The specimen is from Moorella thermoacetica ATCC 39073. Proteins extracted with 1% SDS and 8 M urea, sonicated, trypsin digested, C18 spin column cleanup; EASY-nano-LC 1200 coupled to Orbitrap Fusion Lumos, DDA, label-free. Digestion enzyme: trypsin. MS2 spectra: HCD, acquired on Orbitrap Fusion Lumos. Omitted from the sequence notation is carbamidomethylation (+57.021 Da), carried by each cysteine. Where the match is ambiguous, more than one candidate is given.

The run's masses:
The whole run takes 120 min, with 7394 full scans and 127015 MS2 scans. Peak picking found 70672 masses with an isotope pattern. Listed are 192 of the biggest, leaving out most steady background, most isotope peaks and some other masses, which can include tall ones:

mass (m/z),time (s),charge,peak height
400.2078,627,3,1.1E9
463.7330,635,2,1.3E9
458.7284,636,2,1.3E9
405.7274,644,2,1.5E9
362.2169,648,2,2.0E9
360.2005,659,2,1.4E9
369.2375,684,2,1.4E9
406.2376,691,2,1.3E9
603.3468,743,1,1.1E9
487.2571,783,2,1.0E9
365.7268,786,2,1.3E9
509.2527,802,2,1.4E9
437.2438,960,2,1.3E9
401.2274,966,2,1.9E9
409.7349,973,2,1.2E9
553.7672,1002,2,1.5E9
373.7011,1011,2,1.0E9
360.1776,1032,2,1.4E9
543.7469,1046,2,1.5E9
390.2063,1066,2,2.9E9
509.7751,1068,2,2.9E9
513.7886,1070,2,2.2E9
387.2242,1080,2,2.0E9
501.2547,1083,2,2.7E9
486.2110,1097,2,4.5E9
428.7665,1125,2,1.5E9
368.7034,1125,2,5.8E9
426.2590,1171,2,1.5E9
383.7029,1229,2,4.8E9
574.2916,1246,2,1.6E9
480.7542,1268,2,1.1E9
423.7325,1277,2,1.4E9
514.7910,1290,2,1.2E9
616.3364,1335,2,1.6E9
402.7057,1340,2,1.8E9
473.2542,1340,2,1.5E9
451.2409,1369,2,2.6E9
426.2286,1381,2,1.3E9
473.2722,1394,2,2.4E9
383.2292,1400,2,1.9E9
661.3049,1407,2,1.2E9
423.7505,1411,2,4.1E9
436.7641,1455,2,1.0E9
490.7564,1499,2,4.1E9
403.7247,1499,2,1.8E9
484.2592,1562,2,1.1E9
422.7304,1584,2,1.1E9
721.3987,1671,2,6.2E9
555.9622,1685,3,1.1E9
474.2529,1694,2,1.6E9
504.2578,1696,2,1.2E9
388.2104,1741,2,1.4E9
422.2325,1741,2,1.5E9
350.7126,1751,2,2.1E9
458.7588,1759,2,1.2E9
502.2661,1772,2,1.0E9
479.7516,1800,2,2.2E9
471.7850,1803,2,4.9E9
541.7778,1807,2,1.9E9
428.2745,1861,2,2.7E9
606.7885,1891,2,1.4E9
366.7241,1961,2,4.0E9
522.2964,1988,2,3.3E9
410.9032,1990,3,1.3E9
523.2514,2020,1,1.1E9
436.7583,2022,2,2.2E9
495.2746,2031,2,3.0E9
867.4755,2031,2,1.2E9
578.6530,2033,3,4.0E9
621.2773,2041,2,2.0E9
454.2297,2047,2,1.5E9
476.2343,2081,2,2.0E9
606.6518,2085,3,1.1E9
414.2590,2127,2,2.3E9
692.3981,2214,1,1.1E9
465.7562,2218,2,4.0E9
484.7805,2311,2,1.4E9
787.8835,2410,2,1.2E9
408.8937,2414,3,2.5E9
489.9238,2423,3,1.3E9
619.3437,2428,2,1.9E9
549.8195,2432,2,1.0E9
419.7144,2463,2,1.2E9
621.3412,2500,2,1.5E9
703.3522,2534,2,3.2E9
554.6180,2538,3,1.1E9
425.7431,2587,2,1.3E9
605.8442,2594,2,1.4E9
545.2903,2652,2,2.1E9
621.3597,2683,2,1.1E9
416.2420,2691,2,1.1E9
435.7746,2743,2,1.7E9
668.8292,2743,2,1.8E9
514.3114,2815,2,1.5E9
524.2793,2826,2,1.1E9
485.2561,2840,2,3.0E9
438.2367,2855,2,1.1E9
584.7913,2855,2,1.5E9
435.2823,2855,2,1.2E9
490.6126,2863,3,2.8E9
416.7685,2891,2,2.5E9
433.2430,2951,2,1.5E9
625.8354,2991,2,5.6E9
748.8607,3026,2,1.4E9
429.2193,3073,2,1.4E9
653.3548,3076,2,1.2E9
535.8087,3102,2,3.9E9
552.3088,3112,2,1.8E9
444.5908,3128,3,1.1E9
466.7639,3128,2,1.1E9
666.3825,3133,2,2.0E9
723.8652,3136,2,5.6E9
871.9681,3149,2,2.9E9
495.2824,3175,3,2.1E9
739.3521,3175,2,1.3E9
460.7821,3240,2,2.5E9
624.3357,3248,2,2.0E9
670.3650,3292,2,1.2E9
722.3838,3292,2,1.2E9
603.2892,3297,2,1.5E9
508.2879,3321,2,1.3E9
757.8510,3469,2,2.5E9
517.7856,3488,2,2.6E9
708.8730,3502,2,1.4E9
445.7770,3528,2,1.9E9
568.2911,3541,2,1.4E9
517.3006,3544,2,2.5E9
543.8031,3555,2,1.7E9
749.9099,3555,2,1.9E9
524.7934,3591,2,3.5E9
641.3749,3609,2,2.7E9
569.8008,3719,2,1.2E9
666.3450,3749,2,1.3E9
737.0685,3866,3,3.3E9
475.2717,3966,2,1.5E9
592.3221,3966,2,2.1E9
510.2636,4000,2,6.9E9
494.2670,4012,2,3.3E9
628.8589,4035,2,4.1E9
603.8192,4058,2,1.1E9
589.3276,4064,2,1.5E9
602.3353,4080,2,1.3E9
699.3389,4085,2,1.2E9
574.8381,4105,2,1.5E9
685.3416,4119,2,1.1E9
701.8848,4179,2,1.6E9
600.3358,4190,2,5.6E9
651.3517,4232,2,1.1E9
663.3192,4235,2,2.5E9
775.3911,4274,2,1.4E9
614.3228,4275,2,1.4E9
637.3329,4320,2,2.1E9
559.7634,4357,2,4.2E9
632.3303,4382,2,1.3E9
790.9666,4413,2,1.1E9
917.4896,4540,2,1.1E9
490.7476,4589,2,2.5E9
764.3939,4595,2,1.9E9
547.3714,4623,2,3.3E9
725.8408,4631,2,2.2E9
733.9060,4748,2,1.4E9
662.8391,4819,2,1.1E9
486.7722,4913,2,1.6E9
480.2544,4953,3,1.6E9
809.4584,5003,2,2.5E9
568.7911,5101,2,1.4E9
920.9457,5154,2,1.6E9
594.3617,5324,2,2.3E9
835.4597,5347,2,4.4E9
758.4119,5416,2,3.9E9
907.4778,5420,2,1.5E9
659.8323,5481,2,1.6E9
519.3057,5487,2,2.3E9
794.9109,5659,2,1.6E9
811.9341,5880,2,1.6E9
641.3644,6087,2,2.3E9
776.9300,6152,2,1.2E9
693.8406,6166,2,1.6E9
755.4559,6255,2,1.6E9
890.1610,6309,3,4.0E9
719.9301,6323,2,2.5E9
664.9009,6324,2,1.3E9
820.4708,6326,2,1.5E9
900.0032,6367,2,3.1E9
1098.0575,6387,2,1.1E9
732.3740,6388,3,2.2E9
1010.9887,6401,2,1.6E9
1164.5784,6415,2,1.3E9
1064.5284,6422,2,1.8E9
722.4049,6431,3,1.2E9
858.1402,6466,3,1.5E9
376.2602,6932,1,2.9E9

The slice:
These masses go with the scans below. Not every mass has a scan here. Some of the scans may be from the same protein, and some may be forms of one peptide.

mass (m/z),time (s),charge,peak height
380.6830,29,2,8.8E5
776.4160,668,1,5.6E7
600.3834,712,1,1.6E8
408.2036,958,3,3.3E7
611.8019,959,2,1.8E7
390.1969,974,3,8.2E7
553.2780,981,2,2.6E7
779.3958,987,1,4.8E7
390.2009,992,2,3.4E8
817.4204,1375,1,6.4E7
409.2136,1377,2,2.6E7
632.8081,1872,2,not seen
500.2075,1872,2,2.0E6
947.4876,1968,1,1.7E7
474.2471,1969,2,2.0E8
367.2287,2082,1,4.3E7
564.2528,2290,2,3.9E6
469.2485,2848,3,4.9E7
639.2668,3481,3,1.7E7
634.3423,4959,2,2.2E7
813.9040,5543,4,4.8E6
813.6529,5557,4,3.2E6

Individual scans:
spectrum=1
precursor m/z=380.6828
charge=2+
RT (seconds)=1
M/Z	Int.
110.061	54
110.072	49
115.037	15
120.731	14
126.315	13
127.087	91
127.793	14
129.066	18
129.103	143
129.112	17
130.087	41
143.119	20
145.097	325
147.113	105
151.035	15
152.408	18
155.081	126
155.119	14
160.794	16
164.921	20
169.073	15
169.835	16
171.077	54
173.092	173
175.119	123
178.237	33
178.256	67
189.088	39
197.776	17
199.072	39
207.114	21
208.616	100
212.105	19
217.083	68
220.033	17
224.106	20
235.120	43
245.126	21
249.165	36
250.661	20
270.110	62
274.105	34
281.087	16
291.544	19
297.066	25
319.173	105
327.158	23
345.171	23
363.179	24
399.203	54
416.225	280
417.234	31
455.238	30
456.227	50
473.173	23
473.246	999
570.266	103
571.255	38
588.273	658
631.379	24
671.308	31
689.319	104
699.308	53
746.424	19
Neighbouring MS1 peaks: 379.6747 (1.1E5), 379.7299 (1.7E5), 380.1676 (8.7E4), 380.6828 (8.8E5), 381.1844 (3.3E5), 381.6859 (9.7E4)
Peak labels: y(1) 175.119, y(3) 319.173, y(4) 416.225, y(4)++ 208.616, y(5) 473.246, y(6) 588.273, y(7) 689.319, b(2) 173.092, y(2)-NH3 245.126, y(4)-NH3 399.203, y(5)-H2O 455.238, y(6)-H2O 570.266, y(7)-H2O 671.308, b(2)-H2O 155.081, b(3)-H2O 270.110, a(2) 145.097, TD-CO internal 189.088, TD-H2O internal 199.072, GPG internal 212.105, TD internal 217.083, TDG internal 274.105
Best hit: ATDGPGSR
Chance of being right: 0.99

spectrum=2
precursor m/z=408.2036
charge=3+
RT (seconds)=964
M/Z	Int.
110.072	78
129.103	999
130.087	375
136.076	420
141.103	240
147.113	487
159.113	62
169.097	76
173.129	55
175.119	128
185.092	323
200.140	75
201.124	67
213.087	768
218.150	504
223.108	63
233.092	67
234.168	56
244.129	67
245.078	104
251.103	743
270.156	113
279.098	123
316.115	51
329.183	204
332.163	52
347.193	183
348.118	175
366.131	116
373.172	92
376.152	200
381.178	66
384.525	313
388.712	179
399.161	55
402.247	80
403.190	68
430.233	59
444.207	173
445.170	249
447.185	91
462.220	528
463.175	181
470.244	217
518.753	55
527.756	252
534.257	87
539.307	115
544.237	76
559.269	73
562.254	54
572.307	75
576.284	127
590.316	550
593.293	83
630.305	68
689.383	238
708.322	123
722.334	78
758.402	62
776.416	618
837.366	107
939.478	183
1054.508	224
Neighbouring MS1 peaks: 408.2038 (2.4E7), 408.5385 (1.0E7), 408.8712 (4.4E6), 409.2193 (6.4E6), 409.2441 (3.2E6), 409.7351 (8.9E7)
Peak labels: y(1) 147.113, y(2) 218.150, y(3) 347.193, y(4) 462.220, y(5) 590.316, y(6) 689.383, y(7) 776.416, y(7)++ 388.712, y(8) 939.478, y(8)++ 470.244, y(9) 1054.508, y(9)++ 527.756, y(10)++ 576.284, y(10)+++ 384.525, b(2) 169.097, b(4) 447.185, y(1)-H2O 129.103, y(1)-NH3 130.087, y(2)-H2O 200.140, y(2)-NH3 201.124, y(3)-H2O 329.183, y(4)-H2O 444.207, y(5)-H2O 572.307, y(7)-H2O 758.402, y(9)-H2O++ 518.753, a(2) 141.103, PD-CO internal 185.092, PD internal 213.087, YS-CO internal 223.108, YS-H2O internal 233.092, KD internal 244.129, DE internal 245.078, YS internal 251.103, DY internal 279.098, DEA internal 316.115, DYS-H2O internal 348.118, DYS internal 366.131, KDE internal 373.172, PDY internal 376.152, SVKD internal 430.233, PDYSV internal 562.254, Y immonium 136.076
Best hit: APDYSVKDEAK
Chance of being right: 0.99

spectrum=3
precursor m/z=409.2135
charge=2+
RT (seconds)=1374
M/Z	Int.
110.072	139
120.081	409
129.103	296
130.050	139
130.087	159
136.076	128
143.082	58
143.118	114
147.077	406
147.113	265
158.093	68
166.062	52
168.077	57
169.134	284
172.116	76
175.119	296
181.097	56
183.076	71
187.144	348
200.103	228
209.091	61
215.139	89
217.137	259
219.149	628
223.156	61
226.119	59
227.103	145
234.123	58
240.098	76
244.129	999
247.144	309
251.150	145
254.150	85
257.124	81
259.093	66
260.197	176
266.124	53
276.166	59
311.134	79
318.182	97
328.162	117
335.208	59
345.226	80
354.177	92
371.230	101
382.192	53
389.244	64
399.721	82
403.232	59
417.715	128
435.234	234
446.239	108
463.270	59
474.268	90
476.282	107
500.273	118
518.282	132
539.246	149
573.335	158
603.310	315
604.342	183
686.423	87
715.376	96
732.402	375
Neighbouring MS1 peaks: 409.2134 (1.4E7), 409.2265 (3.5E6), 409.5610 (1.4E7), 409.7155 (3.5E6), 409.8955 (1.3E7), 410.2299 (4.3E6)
Peak labels: y(1) 147.077, y(2) 244.129, b(2) 247.144, b(3) 318.182, b(4) 446.239, y(1)-NH3 130.050, y(2)-H2O 226.119, y(2)-NH3 227.103, y(3)-H2O 354.177, a(2) 219.149, AQQ internal 328.162, F immonium 120.081
Best hit: FVAQQPQ
Chance of being right: 0.95

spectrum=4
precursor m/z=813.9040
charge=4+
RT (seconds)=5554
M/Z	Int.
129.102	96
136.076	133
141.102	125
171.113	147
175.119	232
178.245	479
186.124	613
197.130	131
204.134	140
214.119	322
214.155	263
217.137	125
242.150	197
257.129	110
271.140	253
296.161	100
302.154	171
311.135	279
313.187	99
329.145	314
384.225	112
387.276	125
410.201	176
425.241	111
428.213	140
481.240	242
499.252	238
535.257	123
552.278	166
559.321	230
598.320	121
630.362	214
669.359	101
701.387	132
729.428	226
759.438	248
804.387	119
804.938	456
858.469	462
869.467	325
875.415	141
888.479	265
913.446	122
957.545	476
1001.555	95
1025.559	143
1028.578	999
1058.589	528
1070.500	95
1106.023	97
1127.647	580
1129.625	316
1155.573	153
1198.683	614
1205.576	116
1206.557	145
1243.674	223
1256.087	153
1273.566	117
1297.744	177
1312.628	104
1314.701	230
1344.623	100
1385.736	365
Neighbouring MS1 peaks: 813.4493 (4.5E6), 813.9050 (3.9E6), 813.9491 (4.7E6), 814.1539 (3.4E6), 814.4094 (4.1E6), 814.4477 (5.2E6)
Peak labels: y(2) 204.134, y(5) 535.257, y(11) 1155.573, y(19)++ 1070.500, y(20)++ 1106.023, y(23)++ 1205.576, y(24)++ 1256.087, y(25)++ 1312.628, y(25)+++ 875.415, b(2) 214.119, b(3) 271.140, b(4) 384.225, y(1)-H2O 129.102, y(17)-NH3++ 913.446, a(2) 186.124
Best hit: NVGLMILTGAAAHCEHGNHIAHALVEMAEGK as its M+1 isotope
Chance of being right: 0.90

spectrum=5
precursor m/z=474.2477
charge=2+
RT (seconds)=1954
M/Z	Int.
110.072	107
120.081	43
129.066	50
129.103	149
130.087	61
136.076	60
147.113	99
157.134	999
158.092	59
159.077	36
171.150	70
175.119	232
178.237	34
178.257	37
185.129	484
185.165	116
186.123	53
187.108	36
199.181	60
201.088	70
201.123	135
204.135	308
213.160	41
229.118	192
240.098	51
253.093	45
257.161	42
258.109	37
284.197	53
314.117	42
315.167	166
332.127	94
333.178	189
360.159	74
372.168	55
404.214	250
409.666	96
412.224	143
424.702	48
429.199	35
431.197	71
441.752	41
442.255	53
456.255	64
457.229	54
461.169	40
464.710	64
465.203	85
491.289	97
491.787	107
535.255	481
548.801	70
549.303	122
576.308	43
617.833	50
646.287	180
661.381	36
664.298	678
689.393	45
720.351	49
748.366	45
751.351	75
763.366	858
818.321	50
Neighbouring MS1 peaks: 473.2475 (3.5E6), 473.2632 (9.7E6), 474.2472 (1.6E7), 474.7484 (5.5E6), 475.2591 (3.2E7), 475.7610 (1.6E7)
Peak labels: y(1) 147.113, y(2) 204.135, y(3) 333.178, y(4) 404.214, y(5) 535.255, y(6) 664.298, y(7) 763.366, b(2) 185.129, b(3) 284.197, y(1)-H2O 129.103, y(1)-NH3 130.087, y(2)-H2O 186.123, y(2)-NH3 187.108, y(3)-H2O 315.167, y(6)-H2O 646.287, a(2) 157.134, LV-CO internal 185.165, AE internal 201.088, VE-CO internal 201.123, LV internal 213.160, VE internal 229.118, AEG-H2O internal 240.098, AEG internal 258.109, EMA-H2O internal 314.117, EMA internal 332.127, VEM internal 360.159, VEMA internal 431.197, EMAE internal 461.169
Best hit: ALVEMAEGK
Chance of being right: 0.99

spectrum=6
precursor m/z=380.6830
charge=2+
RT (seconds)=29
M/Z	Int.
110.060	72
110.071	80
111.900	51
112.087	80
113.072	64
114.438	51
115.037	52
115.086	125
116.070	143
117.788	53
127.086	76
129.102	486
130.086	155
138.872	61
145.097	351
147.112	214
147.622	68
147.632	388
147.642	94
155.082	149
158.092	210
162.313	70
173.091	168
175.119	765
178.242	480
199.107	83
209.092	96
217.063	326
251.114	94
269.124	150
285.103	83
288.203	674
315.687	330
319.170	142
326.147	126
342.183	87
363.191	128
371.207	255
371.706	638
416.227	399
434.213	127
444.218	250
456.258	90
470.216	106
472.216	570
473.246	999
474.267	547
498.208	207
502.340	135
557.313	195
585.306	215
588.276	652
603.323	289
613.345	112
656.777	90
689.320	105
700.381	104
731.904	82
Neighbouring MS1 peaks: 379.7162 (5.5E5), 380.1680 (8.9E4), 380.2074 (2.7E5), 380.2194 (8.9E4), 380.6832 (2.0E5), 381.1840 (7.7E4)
Same precursor as scan 1 and at about the same time. Shared peaks include scan 1's b(2), y(1), y(3), y(4), y(5), y(6) and y(7).
Peak labels: y(1) 175.119, y(3) 319.170, y(4) 416.227, y(5) 473.246, y(6) 588.276, y(7) 689.320, b(2) 173.091, y(1)-NH3 158.092, b(2)-H2O 155.082, a(2) 145.097, R-NH3 immonium 112.087
Best hit: ATDGPGSR
Chance of being right: 0.99

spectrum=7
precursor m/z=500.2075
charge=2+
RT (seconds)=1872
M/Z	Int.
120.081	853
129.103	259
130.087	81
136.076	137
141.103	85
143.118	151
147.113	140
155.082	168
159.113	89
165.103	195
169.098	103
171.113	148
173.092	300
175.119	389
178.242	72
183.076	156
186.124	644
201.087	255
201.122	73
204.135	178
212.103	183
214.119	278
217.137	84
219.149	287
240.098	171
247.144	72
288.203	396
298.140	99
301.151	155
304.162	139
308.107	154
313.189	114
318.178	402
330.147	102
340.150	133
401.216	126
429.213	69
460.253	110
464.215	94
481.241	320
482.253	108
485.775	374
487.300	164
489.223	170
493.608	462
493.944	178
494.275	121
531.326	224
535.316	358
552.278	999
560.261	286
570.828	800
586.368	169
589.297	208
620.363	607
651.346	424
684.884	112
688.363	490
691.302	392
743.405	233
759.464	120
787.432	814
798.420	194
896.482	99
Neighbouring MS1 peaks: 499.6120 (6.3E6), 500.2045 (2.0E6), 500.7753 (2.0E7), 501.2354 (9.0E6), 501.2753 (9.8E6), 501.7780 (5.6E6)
Peak labels: y(1) 175.119, y(4) 489.223, y(5) 560.261, y(6) 691.302, b(2) 308.107, F immonium 120.081
Best hit: FCMAGPCR as its M+1 isotope
Chance of being right: 0.75

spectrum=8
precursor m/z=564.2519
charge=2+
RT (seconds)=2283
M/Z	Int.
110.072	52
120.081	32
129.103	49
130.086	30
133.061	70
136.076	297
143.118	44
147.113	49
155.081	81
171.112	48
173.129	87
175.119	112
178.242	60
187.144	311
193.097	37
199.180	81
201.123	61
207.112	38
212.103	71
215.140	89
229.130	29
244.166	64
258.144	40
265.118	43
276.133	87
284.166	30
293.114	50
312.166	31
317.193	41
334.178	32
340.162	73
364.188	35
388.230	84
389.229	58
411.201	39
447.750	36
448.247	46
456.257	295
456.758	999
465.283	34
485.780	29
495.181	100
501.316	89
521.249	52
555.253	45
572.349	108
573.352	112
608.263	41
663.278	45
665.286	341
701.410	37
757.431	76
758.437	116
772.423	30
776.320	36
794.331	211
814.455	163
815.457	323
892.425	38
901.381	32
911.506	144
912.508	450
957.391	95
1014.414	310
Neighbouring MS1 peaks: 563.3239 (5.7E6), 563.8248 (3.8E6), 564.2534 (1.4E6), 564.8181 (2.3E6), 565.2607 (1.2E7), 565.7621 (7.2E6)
Peak labels: y(1) 175.119, y(3) 495.181, y(4) 608.263, y(5) 665.286, y(6) 794.331, y(7) 957.391, y(8) 1014.414, b(2) 171.112, b(3) 334.178, y(6)-H2O 776.320, a(2) 143.118, precursor-H2O++ 555.253, Y immonium 136.076
Best hit: IGYEGICCR
Chance of being right: 0.99

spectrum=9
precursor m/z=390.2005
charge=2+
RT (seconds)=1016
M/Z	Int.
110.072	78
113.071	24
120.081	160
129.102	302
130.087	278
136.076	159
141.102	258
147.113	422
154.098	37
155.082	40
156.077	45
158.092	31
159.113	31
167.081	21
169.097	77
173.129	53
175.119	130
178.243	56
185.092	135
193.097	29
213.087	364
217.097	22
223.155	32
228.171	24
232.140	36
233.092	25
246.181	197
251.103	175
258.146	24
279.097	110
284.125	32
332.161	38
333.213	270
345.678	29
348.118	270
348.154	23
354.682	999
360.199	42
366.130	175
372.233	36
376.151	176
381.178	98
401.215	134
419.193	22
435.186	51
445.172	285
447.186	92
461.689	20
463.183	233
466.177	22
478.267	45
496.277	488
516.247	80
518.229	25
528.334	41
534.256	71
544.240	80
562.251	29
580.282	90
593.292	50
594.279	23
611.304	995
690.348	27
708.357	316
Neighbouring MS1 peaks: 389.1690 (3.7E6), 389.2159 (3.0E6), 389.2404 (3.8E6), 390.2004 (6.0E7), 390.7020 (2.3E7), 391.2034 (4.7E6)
Relative to scan 2, the neutral mass is about 443.20 Da lighter. The peaks in common include that scan's b(2), b(4) and y(1). Shifted by that mass, divided by the ion's charge: scan 2's y(6) to 246.181 (y(2) here), y(7) to 333.213 (y(3) here), y(8) to 496.277 (y(4) here), y(9) to 611.304 (y(5) here), y(10)++ to 354.682 (y(6)++ here).
Peak labels: y(1) 147.113, y(2) 246.181, y(3) 333.213, y(4) 496.277, y(5) 611.304, y(6) 708.357, y(6)++ 354.682, b(2) 169.097, b(3) 284.125, b(4) 447.186, y(1)-H2O 129.102, y(1)-NH3 130.087, y(2)-H2O 228.171, y(4)-H2O 478.267, y(5)-H2O 593.292, y(5)-NH3 594.279, y(6)-H2O 690.348, y(6)-H2O++ 345.678, a(2) 141.102, a(4) 419.193, PD-CO internal 185.092, PD internal 213.087, YS-H2O internal 233.092, YS internal 251.103, DY internal 279.097, DYS-H2O internal 348.118, DYS internal 366.130, PDY internal 376.151, PDYS internal 463.183, PDYSV internal 562.251, Y immonium 136.076
Best hit: APDYSVK
Chance of being right: 0.99

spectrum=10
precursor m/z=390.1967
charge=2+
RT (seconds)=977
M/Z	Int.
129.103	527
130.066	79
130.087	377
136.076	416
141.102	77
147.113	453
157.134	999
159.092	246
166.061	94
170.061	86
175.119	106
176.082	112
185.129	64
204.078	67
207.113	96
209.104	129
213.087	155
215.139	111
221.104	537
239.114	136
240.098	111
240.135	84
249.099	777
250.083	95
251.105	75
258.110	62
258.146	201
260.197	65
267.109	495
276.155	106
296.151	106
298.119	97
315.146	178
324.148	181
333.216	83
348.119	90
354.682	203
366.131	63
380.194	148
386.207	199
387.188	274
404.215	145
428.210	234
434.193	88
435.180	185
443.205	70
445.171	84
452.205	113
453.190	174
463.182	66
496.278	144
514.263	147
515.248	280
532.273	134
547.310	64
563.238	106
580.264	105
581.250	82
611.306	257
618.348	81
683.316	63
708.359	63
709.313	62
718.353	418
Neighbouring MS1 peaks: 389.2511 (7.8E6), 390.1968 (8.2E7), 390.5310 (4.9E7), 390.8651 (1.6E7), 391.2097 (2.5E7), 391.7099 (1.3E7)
The same precursor as scan 9. Shared peaks include scan 9's y(1), y(3), y(4), y(5), y(6) and y(6)++.
Peak labels: y(1) 147.113, y(3) 333.216, y(4) 496.278, y(5) 611.306, y(6) 708.359, y(6)++ 354.682, y(1)-H2O 129.103, y(1)-NH3 130.087, a(2) 141.102, Y immonium 136.076
Best hit: APDYSVK
Chance of being right: 0.90

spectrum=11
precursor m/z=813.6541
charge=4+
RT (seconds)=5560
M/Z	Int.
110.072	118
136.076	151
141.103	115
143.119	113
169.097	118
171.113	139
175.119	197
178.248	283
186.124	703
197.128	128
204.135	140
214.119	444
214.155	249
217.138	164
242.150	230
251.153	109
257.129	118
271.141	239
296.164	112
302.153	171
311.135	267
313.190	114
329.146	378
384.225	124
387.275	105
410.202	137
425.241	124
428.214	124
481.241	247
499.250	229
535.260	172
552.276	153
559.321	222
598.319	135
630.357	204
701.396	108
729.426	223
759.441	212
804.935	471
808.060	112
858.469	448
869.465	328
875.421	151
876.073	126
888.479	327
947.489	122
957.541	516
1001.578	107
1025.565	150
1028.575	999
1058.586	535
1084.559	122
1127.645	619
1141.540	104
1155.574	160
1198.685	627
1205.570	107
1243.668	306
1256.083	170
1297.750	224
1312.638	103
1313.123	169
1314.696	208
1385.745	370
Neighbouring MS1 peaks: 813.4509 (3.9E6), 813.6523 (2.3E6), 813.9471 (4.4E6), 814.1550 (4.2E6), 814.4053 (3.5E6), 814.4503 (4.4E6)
Peak labels: y(2) 204.135, y(5) 535.260, y(9) 947.489, y(10) 1084.559, y(11) 1155.574, y(21)++ 1141.540, y(23)++ 1205.570, y(24)++ 1256.083, y(25)++ 1312.638, y(25)+++ 875.421, b(2) 214.119, b(3) 271.141, b(4) 384.225, a(2) 186.124, H immonium 110.072
Best hit: NVGLMILTGAAAHCEHGNHIAHALVEMAEGK
Chance of being right: 0.90
Likely also present: EAQVAVAVEVAGDVIR [z=2] - y(1) 175.119, b(3) 329.146, y(3) 387.275, b(4) 428.214, b(5) 499.250, y(5) 559.321, b(6) 598.319, y(6) 630.357, y(7) 729.426, y(8) 858.469, y(9) 957.541, y(10) 1028.575, y(11) 1127.645, y(12) 1198.685, y(13) 1297.750

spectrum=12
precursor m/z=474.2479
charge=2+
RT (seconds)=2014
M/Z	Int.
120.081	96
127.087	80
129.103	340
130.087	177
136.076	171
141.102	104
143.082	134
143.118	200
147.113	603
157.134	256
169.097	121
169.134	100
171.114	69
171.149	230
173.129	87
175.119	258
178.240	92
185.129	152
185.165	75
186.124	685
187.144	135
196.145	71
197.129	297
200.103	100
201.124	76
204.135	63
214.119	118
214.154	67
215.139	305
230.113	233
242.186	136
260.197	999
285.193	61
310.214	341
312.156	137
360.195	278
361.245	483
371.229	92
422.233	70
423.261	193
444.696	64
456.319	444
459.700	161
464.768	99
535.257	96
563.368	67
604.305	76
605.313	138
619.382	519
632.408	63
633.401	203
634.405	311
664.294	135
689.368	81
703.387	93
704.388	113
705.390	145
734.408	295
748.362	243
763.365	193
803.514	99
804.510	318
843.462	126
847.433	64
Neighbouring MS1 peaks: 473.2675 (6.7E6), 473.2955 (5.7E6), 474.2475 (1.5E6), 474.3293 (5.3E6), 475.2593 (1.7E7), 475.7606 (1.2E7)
Same precursor as scan 5. The peaks in common include scan 5's b(2), y(1), y(2), y(5), y(6) and y(7).
Peak labels: y(1) 147.113, y(2) 204.135, y(5) 535.257, y(6) 664.294, y(7) 763.365, b(2) 185.129, y(1)-H2O 129.103, y(1)-NH3 130.087, y(2)-H2O 186.124, a(2) 157.134
Best hit: ALVEMAEGK
Chance of being right: 0.85

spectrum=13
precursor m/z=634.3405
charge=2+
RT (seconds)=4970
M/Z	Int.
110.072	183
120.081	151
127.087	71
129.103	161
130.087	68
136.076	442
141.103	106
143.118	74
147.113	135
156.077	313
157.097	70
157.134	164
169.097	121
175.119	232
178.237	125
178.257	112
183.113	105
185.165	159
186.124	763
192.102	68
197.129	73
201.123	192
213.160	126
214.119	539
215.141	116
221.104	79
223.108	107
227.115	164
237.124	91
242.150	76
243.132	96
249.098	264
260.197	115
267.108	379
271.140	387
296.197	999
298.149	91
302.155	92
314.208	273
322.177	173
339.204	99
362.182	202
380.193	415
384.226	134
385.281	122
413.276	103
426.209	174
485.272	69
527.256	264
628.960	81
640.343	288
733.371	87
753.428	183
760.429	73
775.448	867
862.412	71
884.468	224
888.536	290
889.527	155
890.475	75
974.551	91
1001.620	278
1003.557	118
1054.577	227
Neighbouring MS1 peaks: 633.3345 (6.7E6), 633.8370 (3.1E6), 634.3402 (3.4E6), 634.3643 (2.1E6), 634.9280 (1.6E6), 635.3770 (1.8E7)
Relative to scan 11, the neutral mass is about 1983.92 Da lighter. Recurring here: scan 11's b(2), b(3) and b(4).
Peak labels: y(1) 156.077, y(2) 227.115, y(3) 298.149, y(5) 426.209, y(6) 527.256, y(7) 640.343, y(8) 753.428, y(9) 884.468, y(11) 1054.577, b(2) 214.119, b(3) 271.140, b(4) 384.226, a(2) 186.124, GLM internal 302.155, H immonium 110.072
Best hit: NVGLMILTGAAAH
Chance of being right: 0.90

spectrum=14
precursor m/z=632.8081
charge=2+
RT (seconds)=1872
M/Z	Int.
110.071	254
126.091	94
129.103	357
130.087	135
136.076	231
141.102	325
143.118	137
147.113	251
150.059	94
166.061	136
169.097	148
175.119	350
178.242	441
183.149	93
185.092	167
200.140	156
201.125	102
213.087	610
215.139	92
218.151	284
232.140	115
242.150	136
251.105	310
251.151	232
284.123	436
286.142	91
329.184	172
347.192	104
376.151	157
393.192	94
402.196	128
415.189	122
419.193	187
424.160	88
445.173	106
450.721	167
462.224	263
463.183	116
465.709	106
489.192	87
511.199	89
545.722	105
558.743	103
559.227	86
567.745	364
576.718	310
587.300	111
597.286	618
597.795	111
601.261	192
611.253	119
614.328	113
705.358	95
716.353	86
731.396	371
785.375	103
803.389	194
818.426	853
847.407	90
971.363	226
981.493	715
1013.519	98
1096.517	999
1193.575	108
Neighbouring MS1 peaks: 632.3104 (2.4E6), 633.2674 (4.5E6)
Relative to scan 2, this peptide measures about 42.01 Da heavier. Recurring here: that scan's b(2), y(1), y(2), y(3) and y(4). Moved by the same mass, divided by the ion's charge: scan 2's y(6) to 731.396, y(7) to 818.426, y(8) to 981.493, y(9) to 1096.517, y(10)++ to 597.286.
Peak labels: y(1) 147.113, y(2) 218.151, y(3) 347.192, y(4) 462.224, y(6) 731.396, y(7) 818.426, y(8) 981.493, y(9) 1096.517, y(10) 1193.575, y(10)++ 597.286, b(2) 169.097, b(3) 284.123, b(7) 803.389, b(7)++ 402.196, y(1)-H2O 129.103, y(1)-NH3 130.087, y(2)-H2O 200.140, y(2)-NH3 201.125, y(3)-H2O 329.184, b(7)-H2O 785.375, b(7)-H2O++ 393.192, a(2) 141.102, PD-CO internal 185.092, PD internal 213.087, YS internal 251.105, K(ac)D internal 286.142, PDY internal 376.151, PDYS internal 463.183, K(ac)-NH3 immonium 126.091, Y immonium 136.076, K(ac) immonium 143.118
Best hit: APDYSVK(ac)DEAK
Chance of being right: 0.90

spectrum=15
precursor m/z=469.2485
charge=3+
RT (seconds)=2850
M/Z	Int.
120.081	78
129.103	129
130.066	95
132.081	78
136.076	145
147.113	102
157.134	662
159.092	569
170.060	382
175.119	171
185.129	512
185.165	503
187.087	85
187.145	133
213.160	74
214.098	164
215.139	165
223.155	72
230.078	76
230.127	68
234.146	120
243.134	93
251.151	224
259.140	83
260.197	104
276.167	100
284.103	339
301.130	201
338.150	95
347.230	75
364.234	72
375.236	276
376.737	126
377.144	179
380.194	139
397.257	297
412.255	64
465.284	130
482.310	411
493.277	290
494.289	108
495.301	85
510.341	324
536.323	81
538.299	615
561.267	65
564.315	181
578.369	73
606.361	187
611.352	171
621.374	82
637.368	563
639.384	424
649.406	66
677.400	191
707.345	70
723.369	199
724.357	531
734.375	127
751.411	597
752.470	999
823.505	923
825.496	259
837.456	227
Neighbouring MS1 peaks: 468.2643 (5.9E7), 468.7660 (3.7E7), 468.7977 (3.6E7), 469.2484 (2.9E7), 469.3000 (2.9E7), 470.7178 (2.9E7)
Peak labels: none
Best hit: unidentified

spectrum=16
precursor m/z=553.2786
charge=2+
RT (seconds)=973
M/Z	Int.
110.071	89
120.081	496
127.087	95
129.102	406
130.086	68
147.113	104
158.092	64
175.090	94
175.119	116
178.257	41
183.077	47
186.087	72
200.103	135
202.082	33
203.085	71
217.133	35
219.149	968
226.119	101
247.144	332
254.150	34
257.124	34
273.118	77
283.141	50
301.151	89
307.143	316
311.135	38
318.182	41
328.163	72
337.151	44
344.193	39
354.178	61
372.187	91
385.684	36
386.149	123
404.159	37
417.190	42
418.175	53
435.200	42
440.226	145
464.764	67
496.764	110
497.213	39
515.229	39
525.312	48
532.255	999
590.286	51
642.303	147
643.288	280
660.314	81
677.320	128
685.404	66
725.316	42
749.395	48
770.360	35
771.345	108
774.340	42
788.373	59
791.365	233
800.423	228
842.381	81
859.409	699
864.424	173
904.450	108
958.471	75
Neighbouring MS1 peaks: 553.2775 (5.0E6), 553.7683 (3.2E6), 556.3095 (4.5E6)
Against scan 3, the neutral mass is about 288.13 Da heavier. The peaks in common include scan 3's b(2) and b(3). Moved by the same mass: scan 3's y(1) to 435.200 (y(3) here), y(2) to 532.255 (y(4) here).
Peak labels: y(1) 147.113, y(2) 307.143, y(3) 435.200, y(4) 532.255, y(5) 660.314, y(6) 788.373, y(7) 859.409, y(8) 958.471, b(2) 247.144, b(3) 318.182, y(1)-H2O 129.102, y(1)-NH3 130.086, y(3)-H2O 417.190, y(3)-NH3 418.175, y(4)-NH3 515.229, y(5)-NH3 643.288, y(6)-NH3 771.345, y(7)-NH3 842.381, a(2) 219.149, AQ internal 200.103, QP internal 226.119, QQ internal 257.124, AQQ internal 328.163, QQP internal 354.178, PQC internal 386.149, F immonium 120.081
Best hit: FVAQQPQCK
Chance of being right: 0.99
Likely also present: AMINSTNAER [z=2] - y(1) 175.119, b(2) 203.085, y(5) 590.286, y(6) 677.320, y(7) 791.365, y(8) 904.450

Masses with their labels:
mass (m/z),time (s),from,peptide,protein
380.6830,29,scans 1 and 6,ATDGPGSR,Carbon monoxide dehydrogenase/acetyl-CoA synthase subunit beta (P27989)
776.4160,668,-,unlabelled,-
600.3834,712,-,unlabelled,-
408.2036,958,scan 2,APDYSVKDEAK,Carbon monoxide dehydrogenase/acetyl-CoA synthase subunit beta (P27989)
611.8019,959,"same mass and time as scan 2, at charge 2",APDYSVKDEAK,Carbon monoxide dehydrogenase/acetyl-CoA synthase subunit beta (P27989)
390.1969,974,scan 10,APDYSVK,Carbon monoxide dehydrogenase/acetyl-CoA synthase subunit beta (P27989)
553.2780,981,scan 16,FVAQQPQCK,Carbon monoxide dehydrogenase/acetyl-CoA synthase subunit beta (P27989)
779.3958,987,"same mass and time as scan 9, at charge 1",APDYSVK,Carbon monoxide dehydrogenase/acetyl-CoA synthase subunit beta (P27989)
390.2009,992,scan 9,APDYSVK,Carbon monoxide dehydrogenase/acetyl-CoA synthase subunit beta (P27989)
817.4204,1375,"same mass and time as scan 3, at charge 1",FVAQQPQ,Carbon monoxide dehydrogenase/acetyl-CoA synthase subunit beta (P27989)
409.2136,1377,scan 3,FVAQQPQ,Carbon monoxide dehydrogenase/acetyl-CoA synthase subunit beta (P27989)
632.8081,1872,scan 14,APDYSVK(ac)DEAK,Carbon monoxide dehydrogenase/acetyl-CoA synthase subunit beta (P27989)
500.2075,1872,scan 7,FCMAGPCR as its M+1 isotope (uncertain),"Carbon monoxide dehydrogenase/acetyl-CoA synthase subunit beta (P27989), if the peptide is right"
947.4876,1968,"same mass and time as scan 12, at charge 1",ALVEMAEGK,Carbon monoxide dehydrogenase/acetyl-CoA synthase subunit beta (P27989)
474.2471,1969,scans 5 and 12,ALVEMAEGK,Carbon monoxide dehydrogenase/acetyl-CoA synthase subunit beta (P27989)
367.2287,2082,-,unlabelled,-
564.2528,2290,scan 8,IGYEGICCR,Carbon monoxide dehydrogenase/acetyl-CoA synthase subunit beta (P27989)
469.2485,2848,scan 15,unlabelled,-
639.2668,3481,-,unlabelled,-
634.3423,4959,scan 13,NVGLMILTGAAAH,Carbon monoxide dehydrogenase/acetyl-CoA synthase subunit beta (P27989)
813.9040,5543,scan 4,NVGLMILTGAAAHCEHGNHIAHALVEMAEGK as its M+1 isotope,Carbon monoxide dehydrogenase/acetyl-CoA synthase subunit beta (P27989)
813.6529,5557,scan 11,NVGLMILTGAAAHCEHGNHIAHALVEMAEGK,Carbon monoxide dehydrogenase/acetyl-CoA synthase subunit beta (P27989)

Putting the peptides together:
- Scans 1, 2, 3, 4, 5, 6, 8, 9, 10, 11, 12, 13, 14 and 16: 9 peptides of Carbon monoxide dehydrogenase/acetyl-CoA synthase subunit beta (P27989). These scans cover residues 52-69, 80-87 and 101-142 of its 674 residues. Scan 7 may belong here too.